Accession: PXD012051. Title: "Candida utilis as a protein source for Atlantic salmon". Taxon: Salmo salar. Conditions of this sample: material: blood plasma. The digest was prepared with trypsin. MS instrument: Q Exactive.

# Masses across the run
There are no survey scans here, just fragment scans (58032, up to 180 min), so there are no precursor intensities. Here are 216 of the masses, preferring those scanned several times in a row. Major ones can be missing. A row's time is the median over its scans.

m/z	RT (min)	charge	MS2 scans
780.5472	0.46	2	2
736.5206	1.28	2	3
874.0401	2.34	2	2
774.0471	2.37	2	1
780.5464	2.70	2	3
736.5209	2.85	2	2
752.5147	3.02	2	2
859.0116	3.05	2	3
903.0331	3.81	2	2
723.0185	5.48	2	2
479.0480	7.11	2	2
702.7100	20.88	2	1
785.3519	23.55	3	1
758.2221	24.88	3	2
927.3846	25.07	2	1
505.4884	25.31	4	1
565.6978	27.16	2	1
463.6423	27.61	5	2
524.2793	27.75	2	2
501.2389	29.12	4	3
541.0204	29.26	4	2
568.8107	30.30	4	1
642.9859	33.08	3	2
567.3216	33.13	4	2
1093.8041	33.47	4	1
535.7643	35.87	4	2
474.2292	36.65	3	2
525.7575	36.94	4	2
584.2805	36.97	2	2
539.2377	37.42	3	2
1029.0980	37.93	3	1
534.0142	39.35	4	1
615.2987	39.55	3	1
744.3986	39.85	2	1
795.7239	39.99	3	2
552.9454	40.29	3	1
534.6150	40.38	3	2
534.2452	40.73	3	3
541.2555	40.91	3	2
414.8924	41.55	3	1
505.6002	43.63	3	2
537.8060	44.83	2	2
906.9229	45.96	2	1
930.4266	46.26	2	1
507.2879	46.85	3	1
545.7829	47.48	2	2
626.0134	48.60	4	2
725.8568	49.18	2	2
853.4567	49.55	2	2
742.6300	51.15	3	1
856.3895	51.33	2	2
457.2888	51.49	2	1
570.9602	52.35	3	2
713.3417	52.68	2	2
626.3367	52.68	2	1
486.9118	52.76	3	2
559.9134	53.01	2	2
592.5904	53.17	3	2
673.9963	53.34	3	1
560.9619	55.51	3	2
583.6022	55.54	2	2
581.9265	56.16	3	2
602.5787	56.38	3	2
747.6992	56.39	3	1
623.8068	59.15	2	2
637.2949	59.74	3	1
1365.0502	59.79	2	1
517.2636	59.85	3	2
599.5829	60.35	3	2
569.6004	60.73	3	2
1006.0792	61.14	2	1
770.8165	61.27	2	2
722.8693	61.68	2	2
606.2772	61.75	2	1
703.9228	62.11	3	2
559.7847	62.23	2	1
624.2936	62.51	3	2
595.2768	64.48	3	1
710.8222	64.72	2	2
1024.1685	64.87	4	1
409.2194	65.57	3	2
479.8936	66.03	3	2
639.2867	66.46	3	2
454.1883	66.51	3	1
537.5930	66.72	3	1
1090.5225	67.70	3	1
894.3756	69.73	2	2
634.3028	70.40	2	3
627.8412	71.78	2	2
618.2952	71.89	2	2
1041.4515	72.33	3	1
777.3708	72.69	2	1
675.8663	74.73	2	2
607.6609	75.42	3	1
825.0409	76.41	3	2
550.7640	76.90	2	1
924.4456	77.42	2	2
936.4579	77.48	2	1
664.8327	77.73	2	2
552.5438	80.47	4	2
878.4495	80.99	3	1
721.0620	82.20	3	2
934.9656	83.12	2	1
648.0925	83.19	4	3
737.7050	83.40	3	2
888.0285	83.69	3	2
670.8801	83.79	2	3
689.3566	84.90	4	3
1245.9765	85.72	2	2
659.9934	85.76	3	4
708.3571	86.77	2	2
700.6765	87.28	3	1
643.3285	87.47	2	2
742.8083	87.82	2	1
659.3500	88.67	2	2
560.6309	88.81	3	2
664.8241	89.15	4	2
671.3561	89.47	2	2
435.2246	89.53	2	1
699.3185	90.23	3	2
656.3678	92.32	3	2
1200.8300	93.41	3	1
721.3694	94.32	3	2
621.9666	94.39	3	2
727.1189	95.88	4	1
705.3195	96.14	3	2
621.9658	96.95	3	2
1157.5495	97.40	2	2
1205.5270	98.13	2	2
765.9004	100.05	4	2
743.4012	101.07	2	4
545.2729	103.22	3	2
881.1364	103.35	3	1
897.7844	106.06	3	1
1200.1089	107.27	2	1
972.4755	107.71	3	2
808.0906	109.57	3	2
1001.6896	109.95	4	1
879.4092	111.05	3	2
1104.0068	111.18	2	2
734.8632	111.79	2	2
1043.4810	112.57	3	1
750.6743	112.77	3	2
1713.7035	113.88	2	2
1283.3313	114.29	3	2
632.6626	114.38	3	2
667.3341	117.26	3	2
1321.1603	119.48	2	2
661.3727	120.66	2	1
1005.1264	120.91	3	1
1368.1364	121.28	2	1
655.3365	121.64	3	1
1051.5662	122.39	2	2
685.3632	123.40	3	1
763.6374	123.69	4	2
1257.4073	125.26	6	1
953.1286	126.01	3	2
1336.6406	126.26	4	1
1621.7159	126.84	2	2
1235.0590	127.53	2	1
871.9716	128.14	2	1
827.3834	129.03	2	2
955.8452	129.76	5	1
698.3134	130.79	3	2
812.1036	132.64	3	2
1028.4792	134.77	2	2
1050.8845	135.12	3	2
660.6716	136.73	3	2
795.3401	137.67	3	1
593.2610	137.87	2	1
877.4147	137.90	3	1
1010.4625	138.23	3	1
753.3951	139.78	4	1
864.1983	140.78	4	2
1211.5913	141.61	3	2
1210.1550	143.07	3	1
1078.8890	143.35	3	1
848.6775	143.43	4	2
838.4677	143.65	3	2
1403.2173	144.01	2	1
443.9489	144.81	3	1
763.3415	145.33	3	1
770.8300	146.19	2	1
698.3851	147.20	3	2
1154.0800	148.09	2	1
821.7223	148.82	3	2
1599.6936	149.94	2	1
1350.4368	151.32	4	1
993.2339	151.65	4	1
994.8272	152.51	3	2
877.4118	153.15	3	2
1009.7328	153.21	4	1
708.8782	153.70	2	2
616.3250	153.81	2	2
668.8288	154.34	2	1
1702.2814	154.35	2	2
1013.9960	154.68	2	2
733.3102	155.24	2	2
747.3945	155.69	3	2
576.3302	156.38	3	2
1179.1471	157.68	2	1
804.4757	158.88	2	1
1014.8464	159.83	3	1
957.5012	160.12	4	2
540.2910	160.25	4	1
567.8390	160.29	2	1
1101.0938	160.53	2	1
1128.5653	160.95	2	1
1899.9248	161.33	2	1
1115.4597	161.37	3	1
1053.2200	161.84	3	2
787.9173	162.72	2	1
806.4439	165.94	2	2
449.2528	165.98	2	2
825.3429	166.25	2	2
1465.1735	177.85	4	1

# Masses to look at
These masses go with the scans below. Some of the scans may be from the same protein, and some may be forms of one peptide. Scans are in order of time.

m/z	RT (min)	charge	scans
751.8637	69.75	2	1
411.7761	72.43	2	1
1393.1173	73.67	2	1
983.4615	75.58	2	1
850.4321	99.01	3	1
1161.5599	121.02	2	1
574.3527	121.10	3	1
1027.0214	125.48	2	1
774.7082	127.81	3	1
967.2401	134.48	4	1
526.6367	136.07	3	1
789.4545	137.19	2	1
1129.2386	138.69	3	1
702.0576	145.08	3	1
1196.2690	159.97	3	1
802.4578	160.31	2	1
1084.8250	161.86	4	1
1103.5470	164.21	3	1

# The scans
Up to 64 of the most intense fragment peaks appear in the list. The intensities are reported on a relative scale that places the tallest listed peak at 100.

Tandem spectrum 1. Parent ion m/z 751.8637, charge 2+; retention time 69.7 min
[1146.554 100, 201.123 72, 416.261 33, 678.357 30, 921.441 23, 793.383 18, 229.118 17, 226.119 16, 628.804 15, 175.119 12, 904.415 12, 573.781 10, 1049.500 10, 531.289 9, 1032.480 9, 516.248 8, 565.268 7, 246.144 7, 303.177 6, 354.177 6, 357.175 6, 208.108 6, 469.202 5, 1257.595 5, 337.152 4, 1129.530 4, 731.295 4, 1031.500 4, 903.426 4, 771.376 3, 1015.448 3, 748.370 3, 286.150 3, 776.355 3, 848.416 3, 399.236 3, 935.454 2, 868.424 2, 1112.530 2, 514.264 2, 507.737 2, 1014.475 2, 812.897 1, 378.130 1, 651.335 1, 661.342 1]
Leading candidate: DIQPQQDFDLQR 99%
Peak assignments: 175.119 -> y1, 201.123 -> a2, 226.119 -> internal QP, 229.118 -> b2, 286.150 -> y2-NH3, 303.177 -> y2, 354.177 -> internal QPQ, 357.175 -> b3, 378.130 -> internal DFD, 399.236 -> y3-NH3, 416.261 -> y3, 469.202 -> internal PQQD, 514.264 -> y4-NH3, 516.248 -> y8-H2O++, 531.289 -> y4, 573.781 -> y9++, 628.804 -> y10-H2O++, 678.357 -> y5, 731.295 -> internal PQQDFD, 776.355 -> y6-NH3, 793.383 -> y6, 903.426 -> y7-H2O, 904.415 -> y7-NH3, 921.441 -> y7, 1032.480 -> y8-NH3, 1049.500 -> y8, 1129.530 -> y9-NH3, 1146.554 -> y9, 1257.595 -> y10-NH3

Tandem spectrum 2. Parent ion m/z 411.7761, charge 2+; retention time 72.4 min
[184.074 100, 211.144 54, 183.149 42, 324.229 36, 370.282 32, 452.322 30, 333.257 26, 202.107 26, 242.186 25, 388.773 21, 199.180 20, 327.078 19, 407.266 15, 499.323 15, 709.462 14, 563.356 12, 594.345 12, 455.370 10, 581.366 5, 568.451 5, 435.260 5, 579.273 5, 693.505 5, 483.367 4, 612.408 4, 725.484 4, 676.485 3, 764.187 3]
Leading candidate: LPLPALAK 50%; another sequence or form 50%
Peak assignments: 183.149 -> a2, 211.144 -> b2, 324.229 -> b3, 499.323 -> y5, 563.356 -> internal PLPALA, 612.408 -> y6, 709.462 -> y7

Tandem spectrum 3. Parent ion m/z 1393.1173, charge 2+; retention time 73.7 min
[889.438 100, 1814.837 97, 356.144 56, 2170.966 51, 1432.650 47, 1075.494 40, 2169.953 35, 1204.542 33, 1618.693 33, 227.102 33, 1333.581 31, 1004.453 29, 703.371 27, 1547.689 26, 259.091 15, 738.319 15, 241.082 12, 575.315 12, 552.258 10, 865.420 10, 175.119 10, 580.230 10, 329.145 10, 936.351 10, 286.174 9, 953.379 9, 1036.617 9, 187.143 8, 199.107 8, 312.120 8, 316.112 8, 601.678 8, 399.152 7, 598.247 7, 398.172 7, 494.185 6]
Leading candidate: QAEEGTPEEPVADVEEADGEQGTLER 99%
Peak assignments: 175.119 -> y1, 199.107 -> internal TP, 227.102 -> internal PE, 241.082 -> internal EE-H2O, 259.091 -> internal EE, 312.120 -> b3-NH3, 316.112 -> internal EEG, 329.145 -> b3, 356.144 -> internal PEE, 575.315 -> y5, 598.247 -> b6-H2O, 703.371 -> y6, 889.438 -> y8, 953.379 -> b9-H2O, 1004.453 -> y9, 1075.494 -> y10, 1204.542 -> y11, 1333.581 -> y12, 1432.650 -> y13, 1547.689 -> y14, 1618.693 -> y15, 1814.837 -> y17, 2169.953 -> y20, 2170.966 -> y20 isotope

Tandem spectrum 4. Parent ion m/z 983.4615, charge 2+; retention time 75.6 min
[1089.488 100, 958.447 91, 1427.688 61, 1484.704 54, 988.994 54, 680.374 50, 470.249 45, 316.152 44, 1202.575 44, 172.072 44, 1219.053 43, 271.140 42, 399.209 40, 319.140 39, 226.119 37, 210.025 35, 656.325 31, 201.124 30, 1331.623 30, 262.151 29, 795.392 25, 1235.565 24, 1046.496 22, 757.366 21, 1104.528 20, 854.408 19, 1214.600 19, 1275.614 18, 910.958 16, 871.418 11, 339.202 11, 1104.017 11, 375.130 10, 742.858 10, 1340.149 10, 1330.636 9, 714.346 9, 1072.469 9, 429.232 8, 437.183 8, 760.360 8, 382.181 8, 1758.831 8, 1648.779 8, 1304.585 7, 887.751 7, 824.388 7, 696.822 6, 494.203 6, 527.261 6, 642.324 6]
Leading candidate: FGNYGPQLMSNTWAHSR 90%
Peak assignments: 172.072 -> internal GN, 226.119 -> internal PQ, 262.151 -> y2, 319.140 -> b3, 339.202 -> internal PQL, 382.181 -> y3-NH3, 399.209 -> y3, 470.249 -> y4, 656.325 -> y5, 714.346 -> y12++, 742.858 -> y13++, 757.366 -> y6, 824.388 -> y14++, 871.418 -> y7, 958.447 -> y8, 1072.469 -> y9-NH3, 1089.488 -> y9, 1202.575 -> y10, 1330.636 -> y11, 1427.688 -> y12, 1484.704 -> y13

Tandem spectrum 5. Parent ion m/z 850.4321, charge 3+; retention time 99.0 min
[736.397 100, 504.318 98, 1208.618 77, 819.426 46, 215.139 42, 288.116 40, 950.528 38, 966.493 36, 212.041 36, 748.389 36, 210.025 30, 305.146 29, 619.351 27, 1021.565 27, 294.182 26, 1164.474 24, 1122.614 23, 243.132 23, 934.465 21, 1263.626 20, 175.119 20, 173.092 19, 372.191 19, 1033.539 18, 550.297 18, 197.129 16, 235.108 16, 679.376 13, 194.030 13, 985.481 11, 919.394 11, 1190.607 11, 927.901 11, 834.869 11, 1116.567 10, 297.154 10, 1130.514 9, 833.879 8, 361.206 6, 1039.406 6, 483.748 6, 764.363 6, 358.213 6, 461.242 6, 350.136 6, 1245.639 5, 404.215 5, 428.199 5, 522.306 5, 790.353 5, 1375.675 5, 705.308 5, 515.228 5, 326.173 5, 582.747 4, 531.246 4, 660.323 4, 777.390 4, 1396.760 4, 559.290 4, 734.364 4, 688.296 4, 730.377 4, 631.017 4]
Leading candidate: no confident match

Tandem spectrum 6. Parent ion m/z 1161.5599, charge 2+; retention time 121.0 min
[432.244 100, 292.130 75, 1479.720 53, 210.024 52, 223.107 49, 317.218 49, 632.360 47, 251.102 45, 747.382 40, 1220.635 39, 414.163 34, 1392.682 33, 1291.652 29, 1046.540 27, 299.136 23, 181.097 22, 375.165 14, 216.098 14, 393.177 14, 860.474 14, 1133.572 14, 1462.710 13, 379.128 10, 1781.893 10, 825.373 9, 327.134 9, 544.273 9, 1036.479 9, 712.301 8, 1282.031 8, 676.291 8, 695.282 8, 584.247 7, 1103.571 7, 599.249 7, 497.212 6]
Leading candidate: SYYQTSISTASSWLDSIDGLK 99%
Peak assignments: 223.107 -> a2, 251.102 -> b2, 292.130 -> internal YQ, 299.136 -> internal YY-CO, 317.218 -> y3, 327.134 -> internal YY, 375.165 -> internal YQT-H2O, 393.177 -> internal YQT, 414.163 -> b3, 432.244 -> y4, 632.360 -> y6, 712.301 -> b6-H2O, 747.382 -> y7, 825.373 -> b7-H2O, 860.474 -> y8, 1046.540 -> y9, 1133.572 -> y10, 1220.635 -> y11, 1291.652 -> y12, 1392.682 -> y13, 1462.710 -> y14-NH3, 1479.720 -> y14

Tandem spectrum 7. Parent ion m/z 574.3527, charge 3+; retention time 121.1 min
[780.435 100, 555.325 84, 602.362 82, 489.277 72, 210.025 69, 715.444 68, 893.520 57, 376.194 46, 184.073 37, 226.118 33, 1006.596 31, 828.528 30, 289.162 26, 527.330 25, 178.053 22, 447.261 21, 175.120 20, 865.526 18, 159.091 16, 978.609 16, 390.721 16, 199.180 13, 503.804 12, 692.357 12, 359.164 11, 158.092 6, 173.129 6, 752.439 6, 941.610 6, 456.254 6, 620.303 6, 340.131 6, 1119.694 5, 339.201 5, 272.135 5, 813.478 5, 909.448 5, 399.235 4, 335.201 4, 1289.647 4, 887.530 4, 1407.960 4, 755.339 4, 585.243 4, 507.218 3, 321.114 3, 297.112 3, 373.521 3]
Leading candidate: RIEGVPQLLILLSGGR 50%; RLEGVPQLLILLSGGR 50%
The I/L forms fit the peaks equally well.
Peak assignments for the leading candidate: 158.092 -> y1-NH3, 175.120 -> y1, 226.118 -> internal PQ, 272.135 -> y3-NH3, 289.162 -> y3, 339.201 -> internal PQL, 359.164 -> y4-NH3, 376.194 -> y4, 390.721 -> b7++, 399.235 -> b3, 447.261 -> b8++, 456.254 -> b4, 489.277 -> y5, 503.804 -> b9++, 527.330 -> a5, 555.325 -> b5, 602.362 -> y6, 715.444 -> y7, 752.439 -> a7, 780.435 -> b7, 828.528 -> y8, 865.526 -> a8, 893.520 -> b8, 941.610 -> y9, 978.609 -> a9, 1006.596 -> b9, 1119.694 -> b10

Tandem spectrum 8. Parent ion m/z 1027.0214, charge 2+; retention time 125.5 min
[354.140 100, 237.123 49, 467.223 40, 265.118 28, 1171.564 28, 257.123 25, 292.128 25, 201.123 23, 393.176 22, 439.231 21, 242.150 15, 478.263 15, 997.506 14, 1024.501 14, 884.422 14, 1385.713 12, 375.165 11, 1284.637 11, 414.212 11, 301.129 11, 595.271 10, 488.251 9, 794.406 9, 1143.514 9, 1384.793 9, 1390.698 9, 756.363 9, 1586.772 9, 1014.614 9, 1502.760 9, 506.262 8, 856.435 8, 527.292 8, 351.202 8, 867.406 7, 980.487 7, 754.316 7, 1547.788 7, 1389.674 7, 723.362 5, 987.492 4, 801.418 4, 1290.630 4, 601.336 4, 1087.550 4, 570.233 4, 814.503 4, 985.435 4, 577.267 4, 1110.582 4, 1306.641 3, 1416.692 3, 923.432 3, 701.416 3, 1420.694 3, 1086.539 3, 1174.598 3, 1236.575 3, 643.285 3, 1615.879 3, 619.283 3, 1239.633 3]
Leading candidate: TYAGILQDQVYHILYQQ 99%
Peak assignments: 237.123 -> a2, 242.150 -> internal AGI, 257.123 -> y2-H2O, 265.118 -> b2, 292.128 -> internal YAG, 375.165 -> b4-H2O, 393.176 -> b4, 414.212 -> internal YHI, 478.263 -> a5, 488.251 -> b5-H2O, 506.262 -> b5, 601.336 -> b6-H2O, 801.418 -> y6, 1174.598 -> y9-NH3, 1306.641 -> y10, 1389.674 -> b12, 1416.692 -> y11-H2O, 1502.760 -> b13, 1547.788 -> y12

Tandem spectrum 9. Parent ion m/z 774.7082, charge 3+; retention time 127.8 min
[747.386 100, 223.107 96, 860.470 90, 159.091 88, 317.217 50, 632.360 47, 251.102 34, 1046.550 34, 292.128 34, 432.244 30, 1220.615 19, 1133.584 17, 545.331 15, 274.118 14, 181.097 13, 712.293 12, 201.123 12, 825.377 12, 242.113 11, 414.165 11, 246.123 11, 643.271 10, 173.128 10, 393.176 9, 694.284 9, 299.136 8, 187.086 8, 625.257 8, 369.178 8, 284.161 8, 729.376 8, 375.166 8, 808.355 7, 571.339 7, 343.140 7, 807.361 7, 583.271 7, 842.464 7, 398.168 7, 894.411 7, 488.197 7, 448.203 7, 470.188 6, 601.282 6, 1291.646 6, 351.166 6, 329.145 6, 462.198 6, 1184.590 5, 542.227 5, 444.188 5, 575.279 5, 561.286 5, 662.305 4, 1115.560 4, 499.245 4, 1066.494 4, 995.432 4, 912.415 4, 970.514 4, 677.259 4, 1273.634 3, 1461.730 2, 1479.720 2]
The same neutral mass as scan 6, in a different charge state, but 7 min later. Recurring here: that scan's y6, y7, y8, y9, y10, y11, y12 and y14.
Leading candidate: SYYQTSISTASSWLDSIDGLK 99%
Peak assignments: 159.091 -> immonium W, 173.128 -> internal SI-CO, 201.123 -> internal SI, 223.107 -> a2, 246.123 -> internal SW-CO, 251.102 -> b2, 274.118 -> internal SW, 292.128 -> internal YQ, 317.217 -> y3, 375.166 -> internal YQT-H2O, 393.176 -> internal YQT, 414.165 -> b3, 432.244 -> y4, 542.227 -> b4, 545.331 -> y5, 625.257 -> b5-H2O, 632.360 -> y6, 643.271 -> b5, 712.293 -> b6-H2O, 729.376 -> y7-H2O, 747.386 -> y7, 825.377 -> b7-H2O, 842.464 -> y8-H2O, 860.470 -> y8, 912.415 -> b8-H2O, 1046.550 -> y9, 1133.584 -> y10, 1220.615 -> y11, 1273.634 -> y12-H2O, 1291.646 -> y12, 1461.730 -> y14-H2O, 1479.720 -> y14

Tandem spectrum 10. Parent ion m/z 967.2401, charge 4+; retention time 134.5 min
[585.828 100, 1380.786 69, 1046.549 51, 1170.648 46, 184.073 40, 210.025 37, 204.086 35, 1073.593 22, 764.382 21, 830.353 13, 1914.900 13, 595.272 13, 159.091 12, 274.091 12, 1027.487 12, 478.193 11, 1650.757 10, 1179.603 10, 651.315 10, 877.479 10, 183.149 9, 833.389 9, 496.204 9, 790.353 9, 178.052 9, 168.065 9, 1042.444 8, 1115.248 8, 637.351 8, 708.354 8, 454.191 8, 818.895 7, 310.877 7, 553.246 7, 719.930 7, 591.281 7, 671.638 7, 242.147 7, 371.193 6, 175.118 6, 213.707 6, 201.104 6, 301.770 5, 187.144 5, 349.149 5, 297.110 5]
Leading candidate: IQEMGGTVEFADVGTHQ[Deamidated]LPSGETVPLPPVILAEFER via the M+1 peak 60%; IQEMGGTVEFADVGTHQLPSGETVPLPPVILAEFER via the M+2 peak 25%
A deamidated peptide is hard to tell from a heavier isotope of the unmodified one.
Peak assignments for the leading candidate: 175.118 -> y1, 242.147 -> b2, 371.193 -> b3, 585.828 -> y10++, 651.315 -> y5, 764.382 -> y6, 877.479 -> y7, 1073.593 -> y9, 1170.648 -> y10, 1380.786 -> y12, 1914.900 -> b18

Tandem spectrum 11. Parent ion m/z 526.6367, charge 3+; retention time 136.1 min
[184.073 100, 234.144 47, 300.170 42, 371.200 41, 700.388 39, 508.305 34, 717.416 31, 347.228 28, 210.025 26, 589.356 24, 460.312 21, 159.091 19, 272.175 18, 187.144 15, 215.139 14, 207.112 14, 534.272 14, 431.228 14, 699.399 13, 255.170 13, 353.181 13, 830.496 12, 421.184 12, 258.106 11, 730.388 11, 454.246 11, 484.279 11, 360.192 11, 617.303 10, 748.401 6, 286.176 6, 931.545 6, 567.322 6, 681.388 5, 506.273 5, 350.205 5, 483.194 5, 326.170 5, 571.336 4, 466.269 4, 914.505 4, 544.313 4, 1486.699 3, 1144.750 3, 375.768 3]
Leading candidate: LWAYLTIQELLSK 99%
Peak assignments: 159.091 -> immonium W, 187.144 -> internal LT-CO, 215.139 -> internal LT, 234.144 -> y2, 258.106 -> internal QE, 272.175 -> a2, 286.176 -> y5-H2O++, 300.170 -> b2, 347.228 -> y3, 350.205 -> y6-H2O++, 421.184 -> internal WAY, 460.312 -> y4, 484.279 -> internal IQEL, 506.273 -> a4, 534.272 -> b4, 589.356 -> y5, 699.399 -> y6-H2O, 700.388 -> y6-NH3, 717.416 -> y6, 730.388 -> b6-H2O, 748.401 -> b6, 830.496 -> y7, 931.545 -> y8

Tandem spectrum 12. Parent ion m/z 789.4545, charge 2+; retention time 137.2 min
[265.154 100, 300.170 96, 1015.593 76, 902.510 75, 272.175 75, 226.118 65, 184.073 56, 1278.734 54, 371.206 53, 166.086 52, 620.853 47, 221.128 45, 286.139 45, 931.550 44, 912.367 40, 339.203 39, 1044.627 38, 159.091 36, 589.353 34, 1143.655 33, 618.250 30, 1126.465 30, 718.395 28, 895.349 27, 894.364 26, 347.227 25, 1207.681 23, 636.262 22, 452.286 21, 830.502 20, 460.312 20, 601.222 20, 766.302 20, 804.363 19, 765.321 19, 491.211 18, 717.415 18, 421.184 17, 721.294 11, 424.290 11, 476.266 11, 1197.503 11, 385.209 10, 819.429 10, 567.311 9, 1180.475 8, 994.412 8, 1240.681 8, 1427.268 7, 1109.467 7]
Same neutral mass as scan 11, at another charge. Shared peaks include that scan's b2, y3, y4, y5, y6, y7 and y8.
Leading candidate: LWAYLTIQELLSK 99%
Peak assignments: 159.091 -> immonium W, 272.175 -> a2, 300.170 -> b2, 347.227 -> y3, 371.206 -> b3, 421.184 -> internal WAY, 460.312 -> y4, 589.353 -> y5, 717.415 -> y6, 830.502 -> y7, 931.550 -> y8, 1044.627 -> y9, 1207.681 -> y10, 1278.734 -> y11

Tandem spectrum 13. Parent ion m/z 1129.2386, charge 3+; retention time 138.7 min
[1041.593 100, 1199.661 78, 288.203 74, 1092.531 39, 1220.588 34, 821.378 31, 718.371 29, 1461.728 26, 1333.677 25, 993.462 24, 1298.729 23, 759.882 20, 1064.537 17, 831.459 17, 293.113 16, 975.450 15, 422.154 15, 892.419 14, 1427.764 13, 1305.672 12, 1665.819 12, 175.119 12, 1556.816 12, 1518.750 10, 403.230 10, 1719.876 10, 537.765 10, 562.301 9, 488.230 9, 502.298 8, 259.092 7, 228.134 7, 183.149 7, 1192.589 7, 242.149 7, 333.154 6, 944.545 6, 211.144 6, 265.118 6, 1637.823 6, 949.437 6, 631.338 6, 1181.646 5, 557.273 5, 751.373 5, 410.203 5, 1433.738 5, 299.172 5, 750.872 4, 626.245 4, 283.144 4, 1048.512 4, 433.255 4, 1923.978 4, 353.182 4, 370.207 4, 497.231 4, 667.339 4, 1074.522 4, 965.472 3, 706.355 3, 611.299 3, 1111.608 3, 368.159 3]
Leading candidate: RIYEGSDATVQLQGFYEEVASPLLSEVDLR via the M+1 peak 99%
Peak assignments: 175.119 -> y1, 183.149 -> internal PL-CO, 211.144 -> internal PL, 228.134 -> internal VQ, 242.149 -> internal QL, 259.092 -> internal EE, 265.118 -> internal YE-CO, 288.203 -> y2, 293.113 -> internal YE, 299.172 -> internal LQG, 333.154 -> internal QGF, 368.159 -> internal GFY, 370.207 -> internal QLQ, 403.230 -> y3, 422.154 -> internal YEE, 433.255 -> b3, 488.230 -> b9-H2O++, 497.231 -> b9++, 502.298 -> y4, 537.765 -> b10-H2O++, 562.301 -> b4, 631.338 -> y5, 667.339 -> b12++, 706.355 -> b6, 718.371 -> y6, 750.872 -> b14-H2O++, 751.373 -> b14-NH3++, 759.882 -> b14++, 821.378 -> b7, 831.459 -> y7, 892.419 -> b8, 944.545 -> y8, 965.472 -> a9, 975.450 -> b9-H2O, 993.462 -> b9, 1041.593 -> y9, 1064.537 -> a10, 1074.522 -> b10-H2O, 1092.531 -> b10, 1111.608 -> y10-NH3, 1181.646 -> y11-H2O, 1192.589 -> a11, 1199.661 -> y11, 1220.588 -> b11, 1298.729 -> y12, 1305.672 -> a12, 1333.677 -> b12, 1427.764 -> y13, 1433.738 -> a13, 1461.728 -> b13, 1518.750 -> b14, 1556.816 -> y14, 1637.823 -> a15, 1665.819 -> b15, 1719.876 -> y15, 1923.978 -> y17

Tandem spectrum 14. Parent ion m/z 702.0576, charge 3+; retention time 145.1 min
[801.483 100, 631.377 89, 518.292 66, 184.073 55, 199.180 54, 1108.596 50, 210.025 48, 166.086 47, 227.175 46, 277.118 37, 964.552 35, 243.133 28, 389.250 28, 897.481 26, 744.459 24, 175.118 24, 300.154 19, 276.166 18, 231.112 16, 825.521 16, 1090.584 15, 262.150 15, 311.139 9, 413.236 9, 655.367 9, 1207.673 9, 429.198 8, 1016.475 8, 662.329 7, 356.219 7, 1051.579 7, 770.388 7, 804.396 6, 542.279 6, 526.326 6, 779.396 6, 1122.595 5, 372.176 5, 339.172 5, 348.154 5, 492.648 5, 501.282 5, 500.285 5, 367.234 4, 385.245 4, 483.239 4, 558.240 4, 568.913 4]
Leading candidate: LIIEGLEEVGSYGLLELTR 99%
Peak assignments: 175.118 -> y1, 199.180 -> a2, 227.175 -> b2, 243.133 -> internal IE, 276.166 -> y2, 300.154 -> internal IEG, 356.219 -> internal IIE, 372.176 -> internal LEE, 389.250 -> y3, 413.236 -> internal IIEG, 429.198 -> internal EGLE, 500.285 -> y4-H2O, 518.292 -> y4, 526.326 -> b5, 631.377 -> y5, 744.459 -> y6, 801.483 -> y7, 897.481 -> b8, 964.552 -> y8, 1051.579 -> y9, 1090.584 -> y10-H2O, 1108.596 -> y10, 1122.595 -> b11-H2O, 1207.673 -> y11

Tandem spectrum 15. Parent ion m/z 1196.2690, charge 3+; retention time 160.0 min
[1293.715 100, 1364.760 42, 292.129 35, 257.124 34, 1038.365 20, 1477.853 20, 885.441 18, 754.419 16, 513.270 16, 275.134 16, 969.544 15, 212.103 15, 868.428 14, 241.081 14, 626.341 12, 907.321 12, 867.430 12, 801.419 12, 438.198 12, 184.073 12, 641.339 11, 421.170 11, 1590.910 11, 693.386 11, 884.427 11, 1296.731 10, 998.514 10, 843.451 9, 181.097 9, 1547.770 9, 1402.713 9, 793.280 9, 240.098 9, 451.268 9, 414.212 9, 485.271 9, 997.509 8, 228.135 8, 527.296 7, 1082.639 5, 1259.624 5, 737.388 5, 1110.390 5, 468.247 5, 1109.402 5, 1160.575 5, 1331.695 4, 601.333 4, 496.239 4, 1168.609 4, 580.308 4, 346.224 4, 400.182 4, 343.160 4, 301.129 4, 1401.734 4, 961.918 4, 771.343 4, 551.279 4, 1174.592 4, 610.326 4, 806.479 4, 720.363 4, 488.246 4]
Leading candidate: EKATNVLSDTTVAAMTYAGILQDQVYHILYQQ via the M+2 peak 90%
Peak assignments: 257.124 -> y2-H2O, 275.134 -> y2, 421.170 -> y3-NH3, 438.198 -> y3, 551.279 -> y4, 801.419 -> y6, 843.451 -> b8, 1160.575 -> b11, 1174.592 -> y9-NH3, 1259.624 -> b12, 1401.734 -> b14, 1547.770 -> y12

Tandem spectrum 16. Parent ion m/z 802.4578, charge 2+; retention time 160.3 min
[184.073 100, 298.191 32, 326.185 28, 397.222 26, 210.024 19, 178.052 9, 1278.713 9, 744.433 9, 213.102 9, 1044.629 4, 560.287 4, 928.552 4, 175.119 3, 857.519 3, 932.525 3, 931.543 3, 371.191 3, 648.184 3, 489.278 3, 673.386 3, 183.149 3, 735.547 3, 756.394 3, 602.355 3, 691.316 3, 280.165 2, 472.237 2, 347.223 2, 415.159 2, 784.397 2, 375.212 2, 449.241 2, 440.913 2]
Leading candidate: [Delta:H(2)C(2)]-LWAYLTIQELLSK 40%; another sequence or form 60%
Peak assignments: 298.191 -> a2, 326.185 -> b2, 347.223 -> y3, 371.191 -> internal IQE, 397.222 -> b3, 449.241 -> internal AYLT, 472.237 -> internal TIQE, 560.287 -> b4, 931.543 -> y8, 1044.629 -> y9, 1278.713 -> y11

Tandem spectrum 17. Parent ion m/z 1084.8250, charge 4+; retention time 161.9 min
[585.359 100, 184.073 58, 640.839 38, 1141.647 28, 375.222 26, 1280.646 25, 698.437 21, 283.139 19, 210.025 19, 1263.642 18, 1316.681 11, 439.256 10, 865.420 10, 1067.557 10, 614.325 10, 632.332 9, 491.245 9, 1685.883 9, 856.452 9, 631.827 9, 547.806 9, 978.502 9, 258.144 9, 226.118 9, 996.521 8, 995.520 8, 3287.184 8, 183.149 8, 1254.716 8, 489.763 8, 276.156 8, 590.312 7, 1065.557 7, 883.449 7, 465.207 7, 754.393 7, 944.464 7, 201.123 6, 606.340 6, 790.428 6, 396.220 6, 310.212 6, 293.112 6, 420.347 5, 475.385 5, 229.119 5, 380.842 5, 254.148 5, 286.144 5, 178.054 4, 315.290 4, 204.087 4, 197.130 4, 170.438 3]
Leading candidate: QLVQHFEIVADIYEPQGIAFLEAYGTFISNELLPLVEK via the M+2 peak 90%
Peak assignments: 201.123 -> internal IS, 226.118 -> internal PQ, 229.119 -> internal DI, 258.144 -> y2-H2O, 276.156 -> y2, 283.139 -> internal PQG, 293.112 -> internal YE, 310.212 -> internal PLV, 375.222 -> y3, 439.256 -> internal PLVE, 489.763 -> b8-NH3++, 547.806 -> b9++, 585.359 -> y5, 606.340 -> b5, 614.325 -> internal PQGIAF, 631.827 -> b11-H2O++, 632.332 -> b11-NH3++, 640.839 -> b11++, 698.437 -> y6, 865.420 -> b7-NH3, 883.449 -> b15-NH3++, 978.502 -> b8-NH3, 995.520 -> b8, 996.521 -> b8 isotope, 1067.557 -> b19-H2O++, 1141.647 -> y10, 1254.716 -> y11, 1263.642 -> b11-NH3, 1280.646 -> b11, 1316.681 -> y24-NH3++, 1685.883 -> b14

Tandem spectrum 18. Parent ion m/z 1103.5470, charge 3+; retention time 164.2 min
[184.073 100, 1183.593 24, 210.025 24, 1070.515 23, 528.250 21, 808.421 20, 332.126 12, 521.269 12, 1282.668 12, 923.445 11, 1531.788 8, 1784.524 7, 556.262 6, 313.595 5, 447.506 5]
Leading candidate: EAMLTILNDLAEDDYFGIVLFDSSISTWK via the M+2 peak 85%; another sequence or form 15%
Peak assignments: 332.126 -> b3, 521.269 -> y4, 528.250 -> b5-H2O, 808.421 -> y7, 923.445 -> y8, 1070.515 -> y9, 1183.593 -> y10, 1282.668 -> y11

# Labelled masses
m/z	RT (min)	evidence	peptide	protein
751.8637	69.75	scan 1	DIQPQQDFDLQR	lcn15
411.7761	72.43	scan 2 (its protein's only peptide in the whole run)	LPLPALAK (only a guess)	HECT-type E3 ubiquitin transferase (A0ABM3CBJ7), if the peptide is right (rests on one peptide)
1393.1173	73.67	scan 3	QAEEGTPEEPVADVEEADGEQGTLER	Apolipoprotein C-II (A0A1S3RXS9)
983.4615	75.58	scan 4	FGNYGPQLMSNTWAHSR	Inter-alpha-trypsin inhibitor heavy chain H3 (A0A1S3P3C8)
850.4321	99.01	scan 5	unknown	-
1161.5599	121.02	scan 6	SYYQTSISTASSWLDSIDGLK	Apolipoprotein C-II (A0A1S3RXS9)
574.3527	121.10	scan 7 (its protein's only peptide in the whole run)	RIEGVPQLLILLSGGR (I or L uncertain)	Collagen alpha-3(VI) chain isoform X1 (A0ABM3DYG7) (rests on one peptide)
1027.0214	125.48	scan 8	TYAGILQDQVYHILYQQ	Apolipoprotein C-II (A0A1S3RXS9)
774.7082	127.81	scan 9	SYYQTSISTASSWLDSIDGLK	Apolipoprotein C-II (A0A1S3RXS9)
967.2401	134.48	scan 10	IQEMGGTVEFADVGTHQ[Deamidated]LPSGETVPLPPVILAEFER via the M+1 peak (uncertain)	CNDP1
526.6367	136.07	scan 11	LWAYLTIQELLSK	Inter-alpha-trypsin inhibitor heavy chain H3 (A0A1S3P3C8)
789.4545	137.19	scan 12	LWAYLTIQELLSK	Inter-alpha-trypsin inhibitor heavy chain H3 (A0A1S3P3C8)
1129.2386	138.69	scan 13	RIYEGSDATVQLQGFYEEVASPLLSEVDLR via the M+1 peak	Inter-alpha-trypsin inhibitor heavy chain H3 (A0A1S3P3C8)
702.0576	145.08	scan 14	LIIEGLEEVGSYGLLELTR	CNDP1
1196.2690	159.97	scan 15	EKATNVLSDTTVAAMTYAGILQDQVYHILYQQ via the M+2 peak	Apolipoprotein C-II (A0A1S3RXS9)
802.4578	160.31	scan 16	[Delta:H(2)C(2)]-LWAYLTIQELLSK (only a guess)	Inter-alpha-trypsin inhibitor heavy chain H3 (A0A1S3P3C8), if the peptide is right
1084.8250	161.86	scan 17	QLVQHFEIVADIYEPQGIAFLEAYGTFISNELLPLVEK via the M+2 peak	Inter-alpha-trypsin inhibitor heavy chain H3 (A0A1S3P3C8)
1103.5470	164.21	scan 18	EAMLTILNDLAEDDYFGIVLFDSSISTWK via the M+2 peak	Inter-alpha-trypsin inhibitor heavy chain H3 (A0A1S3P3C8)

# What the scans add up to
- Scans 3, 6, 8, 9 and 15: 4 peptides of Apolipoprotein C-II (LOC106605686, A0A1S3RXS9). These scans cover residues 95-120, 127-147 and 150-181 of its 181 residues.
- Scans 4, 11, 12, 13, 17 and 18: 5 peptides of Inter-alpha-trypsin inhibitor heavy chain H3 (LOC106582936, A0A1S3P3C8). These scans cover residues 187-224, 315-343, 459-488, 567-579 and 642-658 of its 910 residues. Scan 16 may belong here too.
- Scans 10 and 14: 2 peptides of Beta-Ala-His dipeptidase (CNDP1, B5X118). These scans cover residues 50-85 and 158-176 of its 471 residues.